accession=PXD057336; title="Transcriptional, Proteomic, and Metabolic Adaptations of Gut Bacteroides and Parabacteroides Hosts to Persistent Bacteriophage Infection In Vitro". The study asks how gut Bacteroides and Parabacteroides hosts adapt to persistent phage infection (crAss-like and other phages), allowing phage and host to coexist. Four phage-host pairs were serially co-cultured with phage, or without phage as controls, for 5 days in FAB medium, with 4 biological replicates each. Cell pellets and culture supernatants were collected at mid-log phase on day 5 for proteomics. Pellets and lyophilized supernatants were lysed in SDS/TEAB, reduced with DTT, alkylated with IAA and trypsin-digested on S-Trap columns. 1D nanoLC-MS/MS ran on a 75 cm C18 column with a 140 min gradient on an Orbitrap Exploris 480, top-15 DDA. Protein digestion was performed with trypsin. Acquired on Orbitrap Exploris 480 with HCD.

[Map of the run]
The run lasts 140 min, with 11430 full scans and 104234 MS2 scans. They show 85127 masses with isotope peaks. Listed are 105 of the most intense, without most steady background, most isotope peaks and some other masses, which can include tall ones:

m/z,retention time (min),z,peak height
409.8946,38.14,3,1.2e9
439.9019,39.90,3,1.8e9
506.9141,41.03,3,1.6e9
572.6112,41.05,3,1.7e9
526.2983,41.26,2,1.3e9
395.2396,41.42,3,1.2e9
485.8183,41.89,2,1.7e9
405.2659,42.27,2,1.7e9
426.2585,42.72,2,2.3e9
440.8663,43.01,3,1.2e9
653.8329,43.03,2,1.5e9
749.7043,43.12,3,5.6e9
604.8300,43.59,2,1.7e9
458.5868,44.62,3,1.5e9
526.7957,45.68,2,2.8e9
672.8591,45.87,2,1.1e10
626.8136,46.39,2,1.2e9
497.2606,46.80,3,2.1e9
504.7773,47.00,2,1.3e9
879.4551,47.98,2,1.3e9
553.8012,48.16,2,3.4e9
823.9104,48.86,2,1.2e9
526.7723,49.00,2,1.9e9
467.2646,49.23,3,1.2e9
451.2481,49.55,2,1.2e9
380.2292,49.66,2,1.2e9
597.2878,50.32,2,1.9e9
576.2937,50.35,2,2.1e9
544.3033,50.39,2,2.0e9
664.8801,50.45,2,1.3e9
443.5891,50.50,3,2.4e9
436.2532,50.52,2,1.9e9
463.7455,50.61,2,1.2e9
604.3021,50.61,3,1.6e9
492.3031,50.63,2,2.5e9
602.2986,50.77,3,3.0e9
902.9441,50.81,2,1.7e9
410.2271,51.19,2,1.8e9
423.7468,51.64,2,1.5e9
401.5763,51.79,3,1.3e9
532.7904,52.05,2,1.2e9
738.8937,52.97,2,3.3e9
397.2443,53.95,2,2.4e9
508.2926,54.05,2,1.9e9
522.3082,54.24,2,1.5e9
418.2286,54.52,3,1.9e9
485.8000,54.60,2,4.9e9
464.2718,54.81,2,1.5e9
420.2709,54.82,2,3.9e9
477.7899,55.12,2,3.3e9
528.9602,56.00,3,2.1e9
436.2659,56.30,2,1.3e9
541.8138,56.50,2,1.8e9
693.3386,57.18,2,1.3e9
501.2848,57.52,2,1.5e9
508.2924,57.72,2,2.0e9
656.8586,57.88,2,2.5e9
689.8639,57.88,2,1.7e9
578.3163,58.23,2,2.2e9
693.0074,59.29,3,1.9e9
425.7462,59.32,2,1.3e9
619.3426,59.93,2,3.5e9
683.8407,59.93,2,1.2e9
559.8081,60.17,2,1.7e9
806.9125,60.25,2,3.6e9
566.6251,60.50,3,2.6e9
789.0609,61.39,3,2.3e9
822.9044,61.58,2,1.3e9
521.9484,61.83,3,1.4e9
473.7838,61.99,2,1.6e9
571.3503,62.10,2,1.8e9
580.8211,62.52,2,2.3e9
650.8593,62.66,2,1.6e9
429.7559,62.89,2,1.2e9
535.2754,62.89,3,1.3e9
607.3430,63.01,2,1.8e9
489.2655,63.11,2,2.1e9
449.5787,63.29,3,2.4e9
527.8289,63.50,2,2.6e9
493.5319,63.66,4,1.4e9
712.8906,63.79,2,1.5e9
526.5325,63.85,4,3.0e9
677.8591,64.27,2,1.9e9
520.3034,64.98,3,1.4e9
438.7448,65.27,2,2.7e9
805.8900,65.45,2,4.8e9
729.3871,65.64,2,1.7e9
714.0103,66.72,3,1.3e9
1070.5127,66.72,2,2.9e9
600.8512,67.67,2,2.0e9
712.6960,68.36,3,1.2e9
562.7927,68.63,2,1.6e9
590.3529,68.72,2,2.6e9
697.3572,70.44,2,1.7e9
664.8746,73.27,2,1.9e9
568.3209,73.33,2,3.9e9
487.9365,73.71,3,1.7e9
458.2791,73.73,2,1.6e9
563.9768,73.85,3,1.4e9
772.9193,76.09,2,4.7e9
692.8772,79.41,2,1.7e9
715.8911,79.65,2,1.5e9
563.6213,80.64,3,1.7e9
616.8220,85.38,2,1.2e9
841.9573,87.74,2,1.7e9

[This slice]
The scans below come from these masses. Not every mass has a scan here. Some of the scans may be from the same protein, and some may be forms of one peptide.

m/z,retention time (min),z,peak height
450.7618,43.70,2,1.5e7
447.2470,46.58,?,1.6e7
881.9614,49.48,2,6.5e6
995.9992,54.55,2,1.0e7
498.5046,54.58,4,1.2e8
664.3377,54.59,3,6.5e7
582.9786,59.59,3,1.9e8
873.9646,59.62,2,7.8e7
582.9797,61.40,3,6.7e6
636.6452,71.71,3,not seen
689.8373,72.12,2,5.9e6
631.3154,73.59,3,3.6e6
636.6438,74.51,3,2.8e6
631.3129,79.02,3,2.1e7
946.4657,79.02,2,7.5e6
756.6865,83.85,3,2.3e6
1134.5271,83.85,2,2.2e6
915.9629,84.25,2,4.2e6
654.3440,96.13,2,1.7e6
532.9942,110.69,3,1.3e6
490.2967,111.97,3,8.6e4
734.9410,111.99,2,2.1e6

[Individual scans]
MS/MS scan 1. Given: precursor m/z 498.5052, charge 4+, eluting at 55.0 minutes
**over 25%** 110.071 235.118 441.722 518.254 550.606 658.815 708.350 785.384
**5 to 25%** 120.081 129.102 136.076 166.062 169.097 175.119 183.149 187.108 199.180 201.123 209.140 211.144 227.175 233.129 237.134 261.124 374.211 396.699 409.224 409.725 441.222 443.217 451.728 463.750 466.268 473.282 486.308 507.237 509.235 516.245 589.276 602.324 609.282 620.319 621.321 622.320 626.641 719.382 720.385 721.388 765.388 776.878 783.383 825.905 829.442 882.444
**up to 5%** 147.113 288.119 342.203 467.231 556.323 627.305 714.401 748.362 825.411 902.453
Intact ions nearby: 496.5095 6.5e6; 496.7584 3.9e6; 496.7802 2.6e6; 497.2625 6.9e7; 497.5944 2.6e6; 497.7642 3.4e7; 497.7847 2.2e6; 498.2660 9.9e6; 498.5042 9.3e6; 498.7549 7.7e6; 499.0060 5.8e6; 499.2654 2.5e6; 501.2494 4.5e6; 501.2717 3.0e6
Identified fragments: {"110.07": "H immonium", "136.08": "Y immonium", "175.12": "y1", "199.18": "a2", "209.14": "int(HV-CO)", "227.18": "b2", "235.12": "int(PH)", "237.13": "int(HV)", "342.20": "b3", "374.21": "y3", "443.22": "y7-NH3^2", "451.73": "y7^2", "473.28": "y4", "516.25": "y8^2", "518.25": "y13^3", "550.61": "y14^3", "602.32": "y5", "609.28": "y10^2", "626.64": "y16^3", "658.82": "y11^2", "708.35": "y12^2", "748.36": "y6-NH3", "765.39": "y6", "776.88": "y13^2", "825.41": "y14^2", "825.91": "y14^2 13C", "902.45": "y7"}
Plausible peptides:
  ILDPHVVGEEHYEVAQR 0.99
From: ATP synthase subunit beta (atpD, A0A414L9H7, Bacteroides intestinalis)

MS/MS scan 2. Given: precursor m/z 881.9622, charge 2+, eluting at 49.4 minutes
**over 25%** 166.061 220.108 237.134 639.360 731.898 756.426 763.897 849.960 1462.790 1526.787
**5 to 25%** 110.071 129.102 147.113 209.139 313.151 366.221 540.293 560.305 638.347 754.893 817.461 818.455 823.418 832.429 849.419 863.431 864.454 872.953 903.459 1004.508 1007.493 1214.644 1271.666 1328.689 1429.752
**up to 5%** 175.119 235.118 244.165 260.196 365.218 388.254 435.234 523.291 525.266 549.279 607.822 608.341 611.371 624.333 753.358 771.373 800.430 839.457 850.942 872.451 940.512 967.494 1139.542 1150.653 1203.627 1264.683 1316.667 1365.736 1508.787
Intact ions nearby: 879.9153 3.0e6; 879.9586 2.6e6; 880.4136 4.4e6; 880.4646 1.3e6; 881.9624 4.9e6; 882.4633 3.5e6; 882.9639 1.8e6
Identified fragments: {"110.07": "H immonium", "129.10": "y1-H2O", "147.11": "y1", "209.14": "a2", "235.12": "int(HP)", "237.13": "b2", "260.20": "y2", "313.15": "int(PTGG)", "388.25": "y3", "435.23": "b4", "523.29": "int(PTGGPI)", "549.28": "b6", "560.31": "y5", "607.82": "y11^2", "731.90": "y15-CH4SO^2", "754.89": "y15-H2O^2", "756.43": "y7", "763.90": "y15^2", "800.43": "y16-CH4SO^2", "823.42": "y16-H2O^2", "832.43": "y16^2", "839.46": "y8-CH4SO", "849.96": "p-CH4SO^2", "872.95": "p-H2O^2", "903.46": "y8", "940.51": "y9-CH4SO", "1004.51": "y9", "1007.49": "b10", "1150.65": "y11-CH4SO", "1203.63": "b12", "1214.64": "y11", "1264.68": "y13-CH4SO", "1271.67": "y12", "1328.69": "y13", "1365.74": "y14-CH4SO", "1462.79": "y15-CH4SO", "1508.79": "y15-H2O", "1526.79": "y15"}
Plausible peptides:
  VHPTGGPITM[Oxidation]PVGDQIK 0.99
From: ATP synthase subunit beta (atpD, A0A414L9H7, Bacteroides intestinalis)

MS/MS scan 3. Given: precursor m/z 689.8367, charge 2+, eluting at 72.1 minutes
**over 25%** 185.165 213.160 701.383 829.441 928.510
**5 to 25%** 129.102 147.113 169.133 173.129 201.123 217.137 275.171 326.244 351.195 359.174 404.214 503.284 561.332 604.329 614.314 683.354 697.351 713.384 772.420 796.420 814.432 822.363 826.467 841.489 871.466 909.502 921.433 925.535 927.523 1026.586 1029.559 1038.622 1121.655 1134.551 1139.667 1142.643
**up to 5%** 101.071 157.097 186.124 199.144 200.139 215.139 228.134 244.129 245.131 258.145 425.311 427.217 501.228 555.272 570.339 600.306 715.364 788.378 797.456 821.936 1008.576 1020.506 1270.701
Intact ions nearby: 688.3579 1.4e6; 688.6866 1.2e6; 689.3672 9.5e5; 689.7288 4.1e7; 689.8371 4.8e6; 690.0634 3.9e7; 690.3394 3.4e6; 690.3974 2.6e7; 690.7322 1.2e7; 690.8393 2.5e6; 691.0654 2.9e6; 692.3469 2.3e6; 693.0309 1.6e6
Identified fragments: {"129.10": "y1-H2O", "147.11": "y1", "217.14": "a2", "245.13": "b2", "359.17": "b3", "822.36": "y8", "921.43": "y9", "1020.51": "y10", "1134.55": "y11"}
Plausible peptides:
  LMNVVGDSIDGMK 0.90
From: ATP synthase subunit beta (atpD, A0A414L9H7, Bacteroides intestinalis)
Another precursor seems to contribute: VLLVDKEGAITVGAPTVEGAK (3+), giving b2 213.16, y3 275.17, b3 326.24, y4 404.21, b4 425.31, y5 503.28, y6 604.33, y7 701.38, y8 772.42, y9 829.44, b9 925.54, y10 928.51, y11 1029.56, b10 1038.62, b11 1139.67, y12 1142.64, y14 1270.70

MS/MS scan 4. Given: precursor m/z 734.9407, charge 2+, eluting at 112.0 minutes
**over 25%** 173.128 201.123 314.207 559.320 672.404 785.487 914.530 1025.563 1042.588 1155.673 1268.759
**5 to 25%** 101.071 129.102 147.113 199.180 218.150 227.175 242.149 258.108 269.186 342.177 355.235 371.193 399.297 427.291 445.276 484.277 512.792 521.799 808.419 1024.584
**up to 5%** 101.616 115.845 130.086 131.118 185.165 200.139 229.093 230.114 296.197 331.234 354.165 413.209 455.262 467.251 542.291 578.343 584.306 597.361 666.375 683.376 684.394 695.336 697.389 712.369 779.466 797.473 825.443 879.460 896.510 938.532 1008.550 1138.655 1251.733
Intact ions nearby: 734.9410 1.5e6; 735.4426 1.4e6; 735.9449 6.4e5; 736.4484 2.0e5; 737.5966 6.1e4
Identified fragments: {"101.07": "Q immonium", "129.10": "y1-H2O", "130.09": "y1-NH3", "147.11": "y1", "173.13": "a2", "199.18": "int(LI-CO)", "200.14": "y2-H2O", "201.12": "b2", "218.15": "y2", "227.18": "int(LI)", "229.09": "int(NN)", "230.11": "int(QE-CO)", "242.15": "int(IQ)", "258.11": "int(QE)", "296.20": "b3-H2O", "314.21": "b3", "331.23": "y3", "342.18": "int(INN)", "355.24": "int(LIQ)", "371.19": "int(IQE)", "399.30": "a4", "427.29": "b4", "445.28": "y4", "455.26": "int(LINN)", "484.28": "int(LIQE)", "512.79": "y9-H2O^2", "521.80": "y9^2", "542.29": "y5-NH3", "559.32": "y5", "578.34": "y10^2", "672.40": "y6", "684.39": "b6", "779.47": "b7-H2O", "785.49": "y7", "797.47": "b7", "914.53": "y8", "1025.56": "y9-NH3", "1042.59": "y9", "1138.66": "b10", "1155.67": "y10", "1251.73": "b11", "1268.76": "y11"}
Plausible peptides:
  TVLIQELINNIAK 0.99
From: ATP synthase subunit beta (atpD, A0A414L9H7, Bacteroides intestinalis)

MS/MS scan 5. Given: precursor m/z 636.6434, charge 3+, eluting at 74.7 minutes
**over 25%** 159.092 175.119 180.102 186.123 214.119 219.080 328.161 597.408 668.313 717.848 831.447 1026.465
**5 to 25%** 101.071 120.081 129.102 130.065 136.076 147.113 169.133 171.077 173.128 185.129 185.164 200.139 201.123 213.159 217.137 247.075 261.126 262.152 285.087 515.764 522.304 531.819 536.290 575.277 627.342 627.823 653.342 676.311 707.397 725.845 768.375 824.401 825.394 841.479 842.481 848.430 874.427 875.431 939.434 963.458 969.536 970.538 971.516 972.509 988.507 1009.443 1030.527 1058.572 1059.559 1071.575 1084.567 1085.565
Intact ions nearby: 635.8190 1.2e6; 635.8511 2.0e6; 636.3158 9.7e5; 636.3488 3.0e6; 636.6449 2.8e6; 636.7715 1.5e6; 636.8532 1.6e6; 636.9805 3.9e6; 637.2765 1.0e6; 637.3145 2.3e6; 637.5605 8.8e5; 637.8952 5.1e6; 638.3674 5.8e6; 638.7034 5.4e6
Identified fragments: {"175.12": "y1", "261.13": "b2", "668.31": "y12^2", "717.85": "y13^2", "824.40": "y15^2", "848.43": "y7", "963.46": "y8"}
Plausible peptides:
  LM[Oxidation]NVVGDSIDGMKELDR 0.90
From: ATP synthase subunit beta (atpD, A0A414L9H7, Bacteroides intestinalis) (or a close relative)
Another precursor seems to contribute: DMSNGDMFLSR (2+), giving b2 247.08, y2 262.15, y4 522.30, y5 653.34, y6 768.38, y7 825.39, y8 939.43, y9 1026.47

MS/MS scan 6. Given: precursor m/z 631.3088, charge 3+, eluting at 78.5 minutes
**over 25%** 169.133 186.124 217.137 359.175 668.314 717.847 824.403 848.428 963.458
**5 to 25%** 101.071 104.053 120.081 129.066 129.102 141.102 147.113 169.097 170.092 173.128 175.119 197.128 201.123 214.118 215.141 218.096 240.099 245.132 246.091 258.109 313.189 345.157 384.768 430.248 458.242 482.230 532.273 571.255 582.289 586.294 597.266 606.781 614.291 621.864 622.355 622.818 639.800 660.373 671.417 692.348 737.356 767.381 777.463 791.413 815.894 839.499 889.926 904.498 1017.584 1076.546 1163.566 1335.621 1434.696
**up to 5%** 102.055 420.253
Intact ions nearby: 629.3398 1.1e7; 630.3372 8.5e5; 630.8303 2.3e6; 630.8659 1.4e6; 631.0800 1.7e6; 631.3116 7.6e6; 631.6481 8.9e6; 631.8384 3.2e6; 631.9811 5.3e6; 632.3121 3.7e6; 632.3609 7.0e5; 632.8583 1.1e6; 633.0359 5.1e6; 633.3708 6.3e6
Relative to scan 5, the neutral mass is about 16.00 Da lighter. The peaks in common include scan 5's y1, y7, y8, y12^2, y13^2 and y15^2.
Identified fragments: {"102.06": "E immonium", "104.05": "M immonium", "173.13": "int(SI-CO)", "175.12": "y1", "186.12": "int(NV-CO)", "201.12": "int(SI)", "214.12": "int(NV)", "217.14": "a2", "218.10": "int(MN-CO)", "245.13": "b2", "246.09": "int(MN)", "313.19": "int(NVV)", "345.16": "int(MNV)", "359.18": "b3", "430.25": "a4", "458.24": "b4", "482.23": "y8^2", "532.27": "y4", "582.29": "y10^2", "639.80": "y11^2", "660.37": "y5", "668.31": "y12^2", "717.85": "y13^2", "767.38": "y14^2", "791.41": "y6", "815.89": "y15-NH3^2", "824.40": "y15^2", "848.43": "y7", "889.93": "y16^2", "963.46": "y8", "1076.55": "y9", "1163.57": "y10", "1335.62": "y12", "1434.70": "y13"}
Plausible peptides:
  LMNVVGDSIDGMKELDR 0.90
From: ATP synthase subunit beta (atpD, A0A414L9H7, Bacteroides intestinalis) (or a close relative)

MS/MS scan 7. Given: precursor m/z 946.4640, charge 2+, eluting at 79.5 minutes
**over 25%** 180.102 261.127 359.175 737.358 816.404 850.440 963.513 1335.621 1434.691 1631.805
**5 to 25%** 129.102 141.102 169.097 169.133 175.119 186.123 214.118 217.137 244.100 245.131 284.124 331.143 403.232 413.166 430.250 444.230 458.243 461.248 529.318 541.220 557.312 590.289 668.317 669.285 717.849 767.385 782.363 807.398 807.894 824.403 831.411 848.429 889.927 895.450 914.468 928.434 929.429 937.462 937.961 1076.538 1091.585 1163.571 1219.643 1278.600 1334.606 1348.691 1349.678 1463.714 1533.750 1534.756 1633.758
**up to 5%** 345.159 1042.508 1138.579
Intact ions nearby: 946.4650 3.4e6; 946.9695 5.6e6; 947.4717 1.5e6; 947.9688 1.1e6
The same neutral mass as scan 6, in a different charge state. The peaks in common include that scan's y10, y12, y12^2, y13, y13^2, y14^2, y15^2 and y16^2.
Identified fragments: {"175.12": "y1", "186.12": "int(NV-CO)", "214.12": "int(NV)", "217.14": "a2", "245.13": "b2", "345.16": "int(MNV)", "359.18": "b3", "403.23": "y3", "430.25": "a4", "444.23": "int(MNVV)", "458.24": "b4", "529.32": "a5", "557.31": "b5", "668.32": "y12^2", "717.85": "y13^2", "767.39": "y14^2", "824.40": "y15^2", "831.41": "y7-NH3", "848.43": "y7", "889.93": "y16^2", "937.46": "p-H2O^2", "937.96": "p-NH3^2", "1076.54": "y9", "1163.57": "y10", "1278.60": "y11", "1335.62": "y12", "1434.69": "y13", "1533.75": "y14", "1534.76": "y14 13C"}
Plausible peptides:
  LMNVVGDSIDGMKELDR 0.99
From: ATP synthase subunit beta (atpD, A0A414L9H7, Bacteroides intestinalis) (or a close relative)

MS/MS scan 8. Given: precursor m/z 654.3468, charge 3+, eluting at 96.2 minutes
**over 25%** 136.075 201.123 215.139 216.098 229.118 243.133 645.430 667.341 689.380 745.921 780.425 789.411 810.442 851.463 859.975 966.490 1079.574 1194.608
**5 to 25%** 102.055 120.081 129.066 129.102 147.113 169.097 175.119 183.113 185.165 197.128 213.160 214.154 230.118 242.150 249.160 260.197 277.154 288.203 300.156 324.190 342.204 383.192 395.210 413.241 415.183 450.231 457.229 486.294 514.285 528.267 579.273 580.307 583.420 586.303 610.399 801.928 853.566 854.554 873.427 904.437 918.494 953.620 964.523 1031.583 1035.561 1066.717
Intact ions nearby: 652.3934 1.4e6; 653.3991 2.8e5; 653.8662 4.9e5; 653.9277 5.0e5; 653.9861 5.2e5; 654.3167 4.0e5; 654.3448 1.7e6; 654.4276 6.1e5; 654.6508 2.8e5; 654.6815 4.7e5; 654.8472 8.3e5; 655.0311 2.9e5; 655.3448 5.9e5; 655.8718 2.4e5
Identified fragments: {"102.06": "E immonium", "136.08": "Y immonium", "175.12": "y1", "197.13": "b2-H2O", "215.14": "b2", "395.21": "y7^2", "450.23": "y4", "486.29": "a5", "514.29": "b5", "579.27": "y5", "586.30": "y11^2", "789.41": "y7", "904.44": "y8"}
Plausible peptides:
  ITELGIYPAVDPLESTSR 0.90
From: ATP synthase subunit beta (atpD, A0A414L9H7, Bacteroides intestinalis)
Another precursor seems to contribute: LDLDALSYELR (2+), giving b2 229.12, y2 288.20, b3 342.20, b4 457.23, b5 528.27, y4 580.31, y5 667.34, y6 780.43, y7 851.46, y8 966.49, y9 1079.57, y10 1194.61

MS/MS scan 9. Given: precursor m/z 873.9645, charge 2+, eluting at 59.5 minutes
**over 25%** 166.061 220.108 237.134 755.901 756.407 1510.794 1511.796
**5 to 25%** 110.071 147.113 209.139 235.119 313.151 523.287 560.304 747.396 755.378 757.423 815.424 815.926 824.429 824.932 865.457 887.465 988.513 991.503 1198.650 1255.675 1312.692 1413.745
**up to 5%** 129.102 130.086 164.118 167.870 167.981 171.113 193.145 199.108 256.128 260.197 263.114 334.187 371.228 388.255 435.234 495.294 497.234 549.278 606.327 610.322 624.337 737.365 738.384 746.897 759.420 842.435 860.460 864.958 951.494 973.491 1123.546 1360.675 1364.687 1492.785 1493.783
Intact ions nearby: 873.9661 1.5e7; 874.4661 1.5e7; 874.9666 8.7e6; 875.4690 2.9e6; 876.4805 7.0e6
Relative to scan 2, the neutral mass is about 16.00 Da lighter. Shared peaks include that scan's b2, b4, b6, y1, y2, y3 and y5. Shifted by that mass: scan 2's b10 to 991.50, y8 to 887.47, y9 to 988.51, y11 to 1198.65, y12 to 1255.68.
Identified fragments: {"110.07": "H immonium", "129.10": "y1-H2O", "130.09": "y1-NH3", "147.11": "y1", "171.11": "int(PT-CO)", "199.11": "int(PT)", "209.14": "a2", "235.12": "int(HP)", "237.13": "b2", "256.13": "int(PTG)", "260.20": "y2", "313.15": "int(PTGG)", "334.19": "b3", "371.23": "y3-NH3", "388.26": "y3", "435.23": "b4", "497.23": "int(PVGDQ)", "523.29": "int(PTGGPI)", "549.28": "b6", "560.30": "y5", "610.32": "int(PVGDQI)", "746.90": "y15-H2O^2", "747.40": "y15-H2O^2 13C", "755.90": "y15^2", "756.41": "y15^2 13C", "759.42": "b8", "815.42": "y16-H2O^2", "815.93": "y16-H2O^2 13C", "824.43": "y16^2", "824.93": "y16^2 13C", "860.46": "b9", "864.96": "p-H2O^2", "865.46": "p-NH3^2", "887.47": "y8", "973.49": "b10-H2O", "988.51": "y9", "991.50": "b10", "1198.65": "y11", "1255.68": "y12", "1312.69": "y13", "1413.75": "y14", "1492.79": "y15-H2O", "1493.78": "y15-H2O 13C", "1510.79": "y15", "1511.80": "y15 13C"}
Plausible peptides:
  VHPTGGPITMPVGDQIK 0.99
From: ATP synthase subunit beta (atpD, A0A414L9H7, Bacteroides intestinalis)

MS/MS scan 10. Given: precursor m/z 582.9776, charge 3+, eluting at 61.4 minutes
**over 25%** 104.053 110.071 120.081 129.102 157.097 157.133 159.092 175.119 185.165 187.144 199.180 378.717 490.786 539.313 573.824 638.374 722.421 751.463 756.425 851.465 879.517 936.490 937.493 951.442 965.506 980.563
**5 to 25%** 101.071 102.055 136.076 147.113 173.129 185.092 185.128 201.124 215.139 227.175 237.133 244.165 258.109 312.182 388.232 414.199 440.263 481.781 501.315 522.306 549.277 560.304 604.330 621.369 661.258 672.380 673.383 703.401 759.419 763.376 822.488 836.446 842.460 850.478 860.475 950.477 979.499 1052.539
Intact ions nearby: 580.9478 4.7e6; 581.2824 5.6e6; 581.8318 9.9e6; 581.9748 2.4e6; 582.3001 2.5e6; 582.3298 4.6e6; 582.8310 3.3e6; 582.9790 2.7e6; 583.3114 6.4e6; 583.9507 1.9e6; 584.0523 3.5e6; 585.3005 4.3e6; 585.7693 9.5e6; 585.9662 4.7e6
Same neutral mass as scan 9, in a different charge state, but 2 min later. Shared peaks include scan 9's b2, b6, b8, y1 and y5.
Identified fragments: {"101.07": "Q immonium", "104.05": "M immonium", "110.07": "H immonium", "129.10": "y1-H2O", "147.11": "y1", "237.13": "b2", "378.72": "y7^2", "549.28": "b6", "560.30": "y5", "756.43": "y7", "759.42": "b8", "842.46": "b9-H2O"}
Plausible peptides:
  VHPTGGPITMPVGDQIK 0.90
From: ATP synthase subunit beta (atpD, A0A414L9H7, Bacteroides intestinalis)
Another precursor seems to contribute: LSNETVSFIR (2+), giving y1 175.12, b2 201.12, y4 522.31, y5 621.37, y6 722.42, y7 851.47, y8 965.51, y9 1052.54

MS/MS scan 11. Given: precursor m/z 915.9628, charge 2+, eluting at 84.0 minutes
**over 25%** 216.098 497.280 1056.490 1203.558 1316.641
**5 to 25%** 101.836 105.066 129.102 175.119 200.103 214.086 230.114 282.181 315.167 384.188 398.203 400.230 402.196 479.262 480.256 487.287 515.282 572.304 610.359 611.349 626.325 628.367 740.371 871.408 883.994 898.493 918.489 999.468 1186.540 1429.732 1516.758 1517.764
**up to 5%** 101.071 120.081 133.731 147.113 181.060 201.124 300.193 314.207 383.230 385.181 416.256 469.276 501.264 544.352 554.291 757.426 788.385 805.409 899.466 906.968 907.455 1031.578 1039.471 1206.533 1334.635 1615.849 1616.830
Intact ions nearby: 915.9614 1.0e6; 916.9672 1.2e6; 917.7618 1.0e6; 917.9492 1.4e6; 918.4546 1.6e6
Identified fragments: {"101.07": "Q immonium", "120.08": "F immonium", "175.12": "y1", "201.12": "int(SL)", "216.10": "b2", "282.18": "int(VSL-H2O)", "300.19": "int(VSL)", "314.21": "int(SLI)", "315.17": "b3", "384.19": "b4-H2O", "400.23": "y4", "402.20": "b4", "480.26": "y5-NH3", "487.29": "a5", "497.28": "y5", "515.28": "b5", "610.36": "b6-H2O", "626.33": "y6", "628.37": "b6", "740.37": "y7", "757.43": "b7-H2O", "871.41": "y8", "907.46": "p-NH3^2", "999.47": "y9", "1039.47": "y10-NH3", "1056.49": "y10", "1186.54": "y11-NH3", "1203.56": "y11", "1316.64": "y12", "1334.64": "b12", "1429.73": "y13", "1516.76": "y14", "1517.76": "y14 13C"}
Plausible peptides:
  SQVSLIFGQMNEPPGAR 0.99
From: ATP synthase subunit beta (atpD, A0A414L9H7, Bacteroides intestinalis)

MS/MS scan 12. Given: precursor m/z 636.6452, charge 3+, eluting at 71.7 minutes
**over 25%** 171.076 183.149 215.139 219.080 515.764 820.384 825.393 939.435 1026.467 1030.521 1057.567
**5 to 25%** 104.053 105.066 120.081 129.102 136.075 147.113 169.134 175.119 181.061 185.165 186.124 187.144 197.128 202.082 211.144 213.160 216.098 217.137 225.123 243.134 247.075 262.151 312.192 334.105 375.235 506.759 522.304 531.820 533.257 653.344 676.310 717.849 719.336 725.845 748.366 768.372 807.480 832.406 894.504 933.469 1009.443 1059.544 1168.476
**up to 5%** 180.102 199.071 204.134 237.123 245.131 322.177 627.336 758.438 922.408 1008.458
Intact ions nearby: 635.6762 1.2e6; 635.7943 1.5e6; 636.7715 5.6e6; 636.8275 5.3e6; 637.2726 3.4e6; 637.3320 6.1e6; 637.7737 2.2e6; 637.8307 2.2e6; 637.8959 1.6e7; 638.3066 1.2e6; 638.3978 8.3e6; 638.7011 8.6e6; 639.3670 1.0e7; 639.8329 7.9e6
Relative to scan 7, this peptide measures about 16.00 Da heavier. The peaks in common include that scan's b2 and y1. Moved by the same mass, divided by the ion's charge: scan 7's y12^2 to 676.31, y13^2 to 725.85, y15^2 to 832.41.
Identified fragments: {"104.05": "M immonium", "175.12": "y1", "217.14": "a2", "245.13": "b2", "322.18": "y5-NH3^2", "676.31": "y12^2", "725.85": "y13^2", "832.41": "y15^2"}
Plausible peptides:
  LMNVVGDSIDGM[Oxidation]KELDR 0.90
From: ATP synthase subunit beta (atpD, A0A414L9H7, Bacteroides intestinalis) (or a close relative)
Another precursor seems to contribute: DMSNGDMFLSR (2+), giving b2 247.08, y2 262.15, b3 334.11, y3 375.24, y4 522.30, y5 653.34, y6 768.37, y7 825.39, y8 939.44, y9 1026.47

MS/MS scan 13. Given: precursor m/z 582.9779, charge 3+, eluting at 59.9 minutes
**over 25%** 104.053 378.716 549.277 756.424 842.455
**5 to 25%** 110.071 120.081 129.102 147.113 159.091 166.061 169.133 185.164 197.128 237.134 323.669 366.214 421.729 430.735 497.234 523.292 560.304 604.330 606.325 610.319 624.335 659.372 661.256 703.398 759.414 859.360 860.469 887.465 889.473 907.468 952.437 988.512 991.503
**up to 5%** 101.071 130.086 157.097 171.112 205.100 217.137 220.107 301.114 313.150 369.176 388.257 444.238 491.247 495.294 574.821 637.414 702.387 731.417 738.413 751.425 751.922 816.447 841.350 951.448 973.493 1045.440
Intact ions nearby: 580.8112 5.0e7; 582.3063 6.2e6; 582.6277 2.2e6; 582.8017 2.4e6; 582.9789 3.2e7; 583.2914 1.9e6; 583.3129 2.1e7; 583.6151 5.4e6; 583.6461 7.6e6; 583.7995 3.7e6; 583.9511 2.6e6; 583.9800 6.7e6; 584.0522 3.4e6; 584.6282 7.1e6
The same precursor as scan 10. Shared peaks include scan 10's b2, b6, b8, y1, y5, y7 and y7^2.
Identified fragments: {"101.07": "Q immonium", "104.05": "M immonium", "110.07": "H immonium", "129.10": "y1-H2O", "130.09": "y1-NH3", "147.11": "y1", "157.10": "int(VG)", "169.13": "int(PV-CO)", "197.13": "int(PV)", "237.13": "b2", "301.11": "int(GDQ)", "313.15": "int(PTGG)", "323.67": "b7^2", "369.18": "int(PVGD)", "378.72": "y7^2", "388.26": "y3", "421.73": "b9-H2O^2", "430.74": "b9^2", "444.24": "y8^2", "497.23": "int(PVGDQ)", "549.28": "b6", "560.30": "y5", "610.32": "int(PVGDQI)", "659.37": "y6", "731.42": "a8", "738.41": "y7-H2O", "756.42": "y7", "759.41": "b8", "842.46": "b9-H2O", "860.47": "b9", "887.47": "y8", "973.49": "b10-H2O", "988.51": "y9", "991.50": "b10"}
Plausible peptides:
  VHPTGGPITMPVGDQIK 0.99
From: ATP synthase subunit beta (atpD, A0A414L9H7, Bacteroides intestinalis)
Another precursor seems to contribute: MREEDPTWVIEQSK (3+), giving y4 491.25, y5 604.33, y6 703.40, b7 859.36, y7 889.47, b8 1045.44

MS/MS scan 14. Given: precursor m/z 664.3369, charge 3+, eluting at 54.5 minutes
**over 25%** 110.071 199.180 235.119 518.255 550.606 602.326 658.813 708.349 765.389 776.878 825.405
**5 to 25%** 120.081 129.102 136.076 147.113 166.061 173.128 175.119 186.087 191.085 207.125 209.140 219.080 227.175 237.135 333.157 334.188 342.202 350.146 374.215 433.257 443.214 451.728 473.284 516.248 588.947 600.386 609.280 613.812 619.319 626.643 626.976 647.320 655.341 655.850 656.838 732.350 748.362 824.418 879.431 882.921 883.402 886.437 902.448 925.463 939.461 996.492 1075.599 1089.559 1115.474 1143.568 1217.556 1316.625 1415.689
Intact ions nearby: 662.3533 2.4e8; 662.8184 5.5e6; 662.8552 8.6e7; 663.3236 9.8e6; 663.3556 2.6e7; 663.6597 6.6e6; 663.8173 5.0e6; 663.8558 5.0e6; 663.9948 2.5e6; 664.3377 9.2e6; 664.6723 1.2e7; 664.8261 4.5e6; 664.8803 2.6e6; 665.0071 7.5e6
The same neutral mass as scan 1, at another charge and at about the same time. Shared peaks include scan 1's y8^2, y10^2, y11^2, y12^2, y13^2, y14^2, y14^3 and y16^3.
Identified fragments: {"110.07": "H immonium", "136.08": "Y immonium", "175.12": "y1", "199.18": "a2", "207.13": "int(PH-CO)", "209.14": "int(HV-CO)", "227.18": "b2", "235.12": "int(PH)", "237.14": "int(HV)", "334.19": "int(PHV)", "342.20": "b3", "350.15": "int(DPH)", "374.22": "y3", "433.26": "int(PHVV)", "443.21": "y7-NH3^2", "451.73": "y7^2", "473.28": "y4", "516.25": "y8^2", "550.61": "y14^3", "588.95": "y15^3", "602.33": "y5", "609.28": "y10^2", "613.81": "b11^2", "619.32": "int(PHVVGE)", "626.64": "y16^3", "626.98": "y16^3 13C", "658.81": "y11^2", "708.35": "y12^2", "748.36": "y6-NH3", "765.39": "y6", "776.88": "y13^2", "825.41": "y14^2", "882.92": "y15^2", "902.45": "y7", "939.46": "y16^2", "1089.56": "b10", "1217.56": "y10", "1316.63": "y11", "1415.69": "y12"}
Plausible peptides:
  ILDPHVVGEEHYEVAQR 0.99
From: ATP synthase subunit beta (atpD, A0A414L9H7, Bacteroides intestinalis)
Another precursor seems to contribute: ANFATSGFTTSPK (2+), giving y1 147.11, b2 186.09, b3 333.16, y8 824.42, y9 925.46, y11 1143.57

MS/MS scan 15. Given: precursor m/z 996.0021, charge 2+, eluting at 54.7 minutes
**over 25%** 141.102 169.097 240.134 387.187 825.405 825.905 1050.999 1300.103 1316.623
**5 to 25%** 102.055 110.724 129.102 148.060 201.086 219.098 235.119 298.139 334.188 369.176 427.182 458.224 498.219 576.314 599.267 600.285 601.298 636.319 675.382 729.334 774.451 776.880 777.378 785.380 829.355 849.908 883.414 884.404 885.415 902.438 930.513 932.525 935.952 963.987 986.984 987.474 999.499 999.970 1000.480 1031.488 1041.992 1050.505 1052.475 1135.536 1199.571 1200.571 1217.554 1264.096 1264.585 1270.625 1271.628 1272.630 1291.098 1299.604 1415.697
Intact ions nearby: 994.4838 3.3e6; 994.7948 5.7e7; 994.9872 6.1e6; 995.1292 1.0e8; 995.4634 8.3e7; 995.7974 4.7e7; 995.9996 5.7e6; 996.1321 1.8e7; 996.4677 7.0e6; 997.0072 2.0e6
The same neutral mass as scan 14, at another charge and at about the same time. The peaks in common include scan 14's y10, y11, y12, y13^2 and y14^2.
Identified fragments: {"102.06": "E immonium", "334.19": "int(PHV)", "576.31": "b5", "675.38": "b6", "774.45": "b7", "776.88": "y13^2", "777.38": "y13^2 13C", "825.41": "y14^2", "825.91": "y14^2 13C", "885.42": "y7-NH3", "1031.49": "y8", "1217.55": "y10", "1299.60": "y11-NH3", "1316.62": "y11", "1415.70": "y12"}
Plausible peptides:
  ILDPHVVGEEHYEVAQR 0.90
From: ATP synthase subunit beta (atpD, A0A414L9H7, Bacteroides intestinalis)
Another precursor seems to contribute: KAAEEAEKAAAEAPAEEATETPAEEAPAAE (3+), giving y1 148.06, y2 219.10, y4 387.19, y5 458.22, y9 884.40, b13 1270.63

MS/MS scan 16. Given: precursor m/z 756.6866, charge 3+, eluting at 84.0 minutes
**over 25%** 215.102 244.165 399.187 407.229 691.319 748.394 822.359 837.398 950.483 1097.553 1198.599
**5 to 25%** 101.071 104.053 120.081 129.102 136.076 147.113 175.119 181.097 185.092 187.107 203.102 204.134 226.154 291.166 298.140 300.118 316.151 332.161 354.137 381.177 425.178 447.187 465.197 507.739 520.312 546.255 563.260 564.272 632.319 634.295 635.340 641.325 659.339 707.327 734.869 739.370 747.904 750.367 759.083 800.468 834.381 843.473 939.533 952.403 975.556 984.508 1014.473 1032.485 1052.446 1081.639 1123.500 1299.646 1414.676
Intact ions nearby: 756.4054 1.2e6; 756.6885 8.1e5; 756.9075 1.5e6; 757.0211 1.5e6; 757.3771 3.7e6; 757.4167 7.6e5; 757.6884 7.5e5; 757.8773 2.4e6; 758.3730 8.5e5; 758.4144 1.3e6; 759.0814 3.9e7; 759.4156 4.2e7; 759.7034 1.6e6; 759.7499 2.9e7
Identified fragments: {"101.07": "Q immonium", "104.05": "M immonium", "136.08": "Y immonium", "175.12": "y1", "563.26": "y4", "634.30": "y5", "691.32": "y6", "822.36": "y7", "834.38": "b8", "1014.47": "b10-H2O", "1032.49": "b10", "1052.45": "y9", "1198.60": "b12-H2O", "1299.65": "b13-H2O"}
Plausible peptides:
  MPSAVGYQPTLATEMGAMQER 0.90
From: ATP synthase subunit beta (atpD, A0A414L9H7, Bacteroides intestinalis)
Another precursor seems to contribute: VDTTFLSDDIYPK (2+), giving y1 147.11, b2 215.10, y2 244.17, b3 316.15, y3 407.23, y4 520.31, y5 635.34, y6 750.37, y7 837.40, y8 950.48, y9 1097.55, y12 1414.68

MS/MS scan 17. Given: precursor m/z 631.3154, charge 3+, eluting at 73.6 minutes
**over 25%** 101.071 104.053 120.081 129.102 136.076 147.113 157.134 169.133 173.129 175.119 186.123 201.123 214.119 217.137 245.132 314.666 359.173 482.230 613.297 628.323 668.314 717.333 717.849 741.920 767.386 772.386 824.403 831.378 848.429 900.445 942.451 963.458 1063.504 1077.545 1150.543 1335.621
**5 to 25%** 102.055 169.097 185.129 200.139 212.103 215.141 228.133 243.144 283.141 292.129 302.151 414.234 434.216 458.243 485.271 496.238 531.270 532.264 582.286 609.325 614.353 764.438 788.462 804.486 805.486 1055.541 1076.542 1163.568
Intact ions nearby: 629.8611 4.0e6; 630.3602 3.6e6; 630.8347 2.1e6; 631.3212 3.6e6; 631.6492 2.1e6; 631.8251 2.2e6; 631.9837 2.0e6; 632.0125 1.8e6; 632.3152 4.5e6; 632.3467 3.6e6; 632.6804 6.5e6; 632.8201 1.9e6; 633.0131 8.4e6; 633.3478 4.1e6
The same neutral mass as scan 7, at another charge, but 6 min earlier. The peaks in common include that scan's y7, y9, y10, y12, y12^2, y13^2, y14^2 and y15^2.
Identified fragments: {"102.06": "E immonium", "104.05": "M immonium", "175.12": "y1", "217.14": "a2", "245.13": "b2", "359.17": "b3", "458.24": "b4", "482.23": "y8^2", "582.29": "y10^2", "668.31": "y12^2", "717.85": "y13^2", "767.39": "y14^2", "824.40": "y15^2", "848.43": "y7", "963.46": "y8", "1076.54": "y9", "1077.55": "y9 13C", "1163.57": "y10", "1335.62": "y12"}
Plausible peptides:
  LMNVVGDSIDGMKELDR 0.99
From: ATP synthase subunit beta (atpD, A0A414L9H7, Bacteroides intestinalis) (or a close relative)
Another precursor seems to contribute: ISYQYIFSDK (2+), giving y1 147.11, b2 201.12, y4 496.24, y5 609.33, y6 772.39, y7 900.45, y8 1063.50, y9 1150.54

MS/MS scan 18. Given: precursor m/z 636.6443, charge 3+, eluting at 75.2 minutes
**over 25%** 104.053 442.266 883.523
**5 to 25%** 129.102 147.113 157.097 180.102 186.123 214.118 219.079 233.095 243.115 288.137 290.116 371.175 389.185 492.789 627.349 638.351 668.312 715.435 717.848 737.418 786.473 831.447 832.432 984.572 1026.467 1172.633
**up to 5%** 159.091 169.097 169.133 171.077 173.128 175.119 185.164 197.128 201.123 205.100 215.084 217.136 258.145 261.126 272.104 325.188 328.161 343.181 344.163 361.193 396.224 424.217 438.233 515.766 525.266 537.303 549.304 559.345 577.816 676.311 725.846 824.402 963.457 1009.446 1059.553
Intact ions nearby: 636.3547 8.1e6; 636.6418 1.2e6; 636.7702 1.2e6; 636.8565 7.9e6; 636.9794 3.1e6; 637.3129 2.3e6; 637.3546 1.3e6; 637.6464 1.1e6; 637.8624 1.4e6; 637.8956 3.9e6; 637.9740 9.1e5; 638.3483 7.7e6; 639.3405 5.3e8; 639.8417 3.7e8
The same precursor as scan 5 and at about the same time. The peaks in common include scan 5's b2, y1, y8, y12^2, y13^2 and y15^2.
Identified fragments: {"104.05": "M immonium", "175.12": "y1", "197.13": "b2-CH4SO", "243.12": "b2-H2O", "261.13": "b2", "668.31": "y12^2", "717.85": "y13^2", "824.40": "y15^2", "963.46": "y8"}
Plausible peptides:
  LM[Oxidation]NVVGDSIDGMKELDR 0.90
From: ATP synthase subunit beta (atpD, A0A414L9H7, Bacteroides intestinalis) (or a close relative)
Another precursor seems to contribute: VGMTPAGVAELVK (2+), giving y1 147.11, b2 157.10, b3 288.14, b4 389.19, y5 559.35, y7 715.44, y8 786.47, y9 883.52, y10 984.57, y12 1172.63

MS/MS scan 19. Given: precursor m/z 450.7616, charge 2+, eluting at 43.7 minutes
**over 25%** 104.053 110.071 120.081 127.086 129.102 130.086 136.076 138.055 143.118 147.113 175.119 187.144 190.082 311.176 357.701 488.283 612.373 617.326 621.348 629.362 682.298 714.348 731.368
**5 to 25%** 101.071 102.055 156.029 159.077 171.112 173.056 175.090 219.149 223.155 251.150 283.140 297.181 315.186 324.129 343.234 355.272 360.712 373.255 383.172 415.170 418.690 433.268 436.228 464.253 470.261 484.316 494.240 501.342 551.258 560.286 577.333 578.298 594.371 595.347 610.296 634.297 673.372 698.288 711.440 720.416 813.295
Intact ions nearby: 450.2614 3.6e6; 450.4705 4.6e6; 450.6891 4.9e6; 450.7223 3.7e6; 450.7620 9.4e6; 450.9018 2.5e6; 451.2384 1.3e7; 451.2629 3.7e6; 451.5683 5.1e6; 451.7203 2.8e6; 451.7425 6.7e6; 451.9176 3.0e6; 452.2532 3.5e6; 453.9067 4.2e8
Identified fragments: {"101.07": "Q immonium", "102.06": "E immonium", "173.06": "y2-NH3", "190.08": "y2", "355.27": "b3", "484.32": "b4", "594.37": "b5-H2O", "595.35": "b5-NH3", "612.37": "b5", "711.44": "b6"}
Plausible peptides:
  KLLEQVNG 0.90
From: ATP synthase subunit beta (atpD, A0A414L9H7, Bacteroides intestinalis)
Another precursor seems to contribute: GLNEDVVR (2+), giving b2 171.11, y1 175.12, y3 373.26, y4 488.28, y5 617.33, y6 731.37

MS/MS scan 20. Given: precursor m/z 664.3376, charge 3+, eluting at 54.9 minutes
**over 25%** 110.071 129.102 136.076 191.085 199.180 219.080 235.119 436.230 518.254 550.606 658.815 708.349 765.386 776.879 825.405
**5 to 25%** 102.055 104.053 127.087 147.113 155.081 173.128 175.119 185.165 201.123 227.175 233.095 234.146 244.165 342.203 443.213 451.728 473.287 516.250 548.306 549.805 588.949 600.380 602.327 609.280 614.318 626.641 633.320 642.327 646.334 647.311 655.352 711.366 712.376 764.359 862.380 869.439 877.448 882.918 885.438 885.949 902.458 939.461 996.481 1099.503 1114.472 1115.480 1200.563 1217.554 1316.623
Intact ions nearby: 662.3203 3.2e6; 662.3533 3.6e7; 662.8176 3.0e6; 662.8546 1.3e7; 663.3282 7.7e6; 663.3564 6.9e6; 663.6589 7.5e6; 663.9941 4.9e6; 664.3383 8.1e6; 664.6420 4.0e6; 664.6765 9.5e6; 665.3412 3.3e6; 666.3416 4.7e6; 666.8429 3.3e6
Same neutral mass as scan 1, at another charge and at about the same time. Recurring here: that scan's y8^2, y10^2, y11^2, y12^2, y13^2, y14^2, y14^3 and y16^3.
Identified fragments: {"102.06": "E immonium", "110.07": "H immonium", "136.08": "Y immonium", "175.12": "y1", "199.18": "a2", "227.18": "b2", "235.12": "int(PH)", "342.20": "b3", "443.21": "y7-NH3^2", "451.73": "y7^2", "473.29": "y4", "516.25": "y8^2", "550.61": "y14^3", "588.95": "y15^3", "602.33": "y5", "609.28": "y10^2", "626.64": "y16^3", "658.82": "y11^2", "708.35": "y12^2", "765.39": "y6", "776.88": "y13^2", "825.41": "y14^2", "882.92": "y15^2", "939.46": "y16^2", "1217.55": "y10", "1316.62": "y11"}
Plausible peptides:
  ILDPHVVGEEHYEVAQR 0.99
From: ATP synthase subunit beta (atpD, A0A414L9H7, Bacteroides intestinalis)
Another precursor seems to contribute: EKENINEEELMSEAAQK (3+), giving y1 147.11, b5 614.32, y6 633.32, y7 764.36, y8 877.45, b9 1115.48

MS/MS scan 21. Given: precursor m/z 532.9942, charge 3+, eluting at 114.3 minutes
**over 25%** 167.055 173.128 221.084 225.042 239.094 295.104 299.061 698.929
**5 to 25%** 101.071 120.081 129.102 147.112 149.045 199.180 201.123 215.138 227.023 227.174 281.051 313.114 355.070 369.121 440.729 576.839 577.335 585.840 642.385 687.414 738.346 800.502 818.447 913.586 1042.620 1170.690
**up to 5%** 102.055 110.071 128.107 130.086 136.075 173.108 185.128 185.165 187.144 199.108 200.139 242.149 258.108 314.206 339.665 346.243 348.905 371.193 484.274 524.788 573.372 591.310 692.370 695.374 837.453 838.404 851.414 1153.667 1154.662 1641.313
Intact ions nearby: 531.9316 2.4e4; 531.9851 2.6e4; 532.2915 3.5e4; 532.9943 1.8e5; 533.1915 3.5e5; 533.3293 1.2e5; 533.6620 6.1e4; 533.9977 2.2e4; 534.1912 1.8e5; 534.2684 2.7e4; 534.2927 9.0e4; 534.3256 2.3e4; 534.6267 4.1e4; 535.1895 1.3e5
Compared with scan 4, the neutral mass is about 128.09 Da heavier. Recurring here: scan 4's b2, b3 and y1. Shifted by that mass: that scan's y2 to 346.24 (y3 here), y4 to 573.37 (y5 here), y5 to 687.41 (y6 here), y6 to 800.50 (y7 here), y7 to 913.59 (y8 here).
Identified fragments: {"101.07": "Q immonium", "102.06": "E immonium", "129.10": "y1-H2O", "130.09": "y1-NH3", "147.11": "y1", "173.13": "a2", "201.12": "b2", "314.21": "b3", "346.24": "y3", "371.19": "int(IQE)", "484.27": "int(LIQE)", "573.37": "y5", "576.84": "y10-H2O^2", "577.34": "y10-NH3^2", "585.84": "y10^2", "642.39": "y11^2", "687.41": "y6", "698.93": "y12^2", "800.50": "y7", "913.59": "y8", "1042.62": "y9", "1153.67": "y10-NH3", "1154.66": "y10-NH3 13C", "1170.69": "y10"}
Plausible peptides:
  TVLIQELINNIAKK 0.99
From: ATP synthase subunit beta (atpD, A0A414L9H7, Bacteroides intestinalis)

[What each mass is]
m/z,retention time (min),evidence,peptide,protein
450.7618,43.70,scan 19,KLLEQVNG,atpD
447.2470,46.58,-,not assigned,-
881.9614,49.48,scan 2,VHPTGGPITM[Oxidation]PVGDQIK,atpD
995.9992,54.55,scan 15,ILDPHVVGEEHYEVAQR,atpD
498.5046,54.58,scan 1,ILDPHVVGEEHYEVAQR,atpD
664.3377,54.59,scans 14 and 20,ILDPHVVGEEHYEVAQR,atpD
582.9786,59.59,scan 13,VHPTGGPITMPVGDQIK,atpD
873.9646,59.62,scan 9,VHPTGGPITMPVGDQIK,atpD
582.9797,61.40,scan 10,VHPTGGPITMPVGDQIK,atpD
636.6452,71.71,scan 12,LMNVVGDSIDGM[Oxidation]KELDR,atpD (or a close relative)
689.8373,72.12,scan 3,LMNVVGDSIDGMK,atpD
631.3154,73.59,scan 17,LMNVVGDSIDGMKELDR,atpD (or a close relative)
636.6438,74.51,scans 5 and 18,LM[Oxidation]NVVGDSIDGMKELDR,atpD (or a close relative)
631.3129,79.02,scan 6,LMNVVGDSIDGMKELDR,atpD (or a close relative)
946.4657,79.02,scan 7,LMNVVGDSIDGMKELDR,atpD (or a close relative)
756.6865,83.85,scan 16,MPSAVGYQPTLATEMGAMQER,atpD
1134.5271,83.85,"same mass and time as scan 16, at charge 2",MPSAVGYQPTLATEMGAMQER,atpD
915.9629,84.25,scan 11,SQVSLIFGQMNEPPGAR,atpD
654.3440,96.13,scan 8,ITELGIYPAVDPLESTSR,atpD
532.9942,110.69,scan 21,TVLIQELINNIAKK,atpD
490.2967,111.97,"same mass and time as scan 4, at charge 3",TVLIQELINNIAK,atpD
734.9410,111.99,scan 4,TVLIQELINNIAK,atpD

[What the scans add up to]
- Scans 1, 2, 3, 4, 5, 6, 7, 8, 9, 10, 11, 12, 13, 14, 15, 16, 17, 18, 19, 20 and 21: 10 peptides of ATP synthase subunit beta (atpD, A0A414L9H7, Bacteroides intestinalis). These scans cover residues 76-92, 95-111, 164-177, 235-251, 302-322, 366-400 and 499-506 of its 506 residues. 1 of the peptides could also come from a close relative.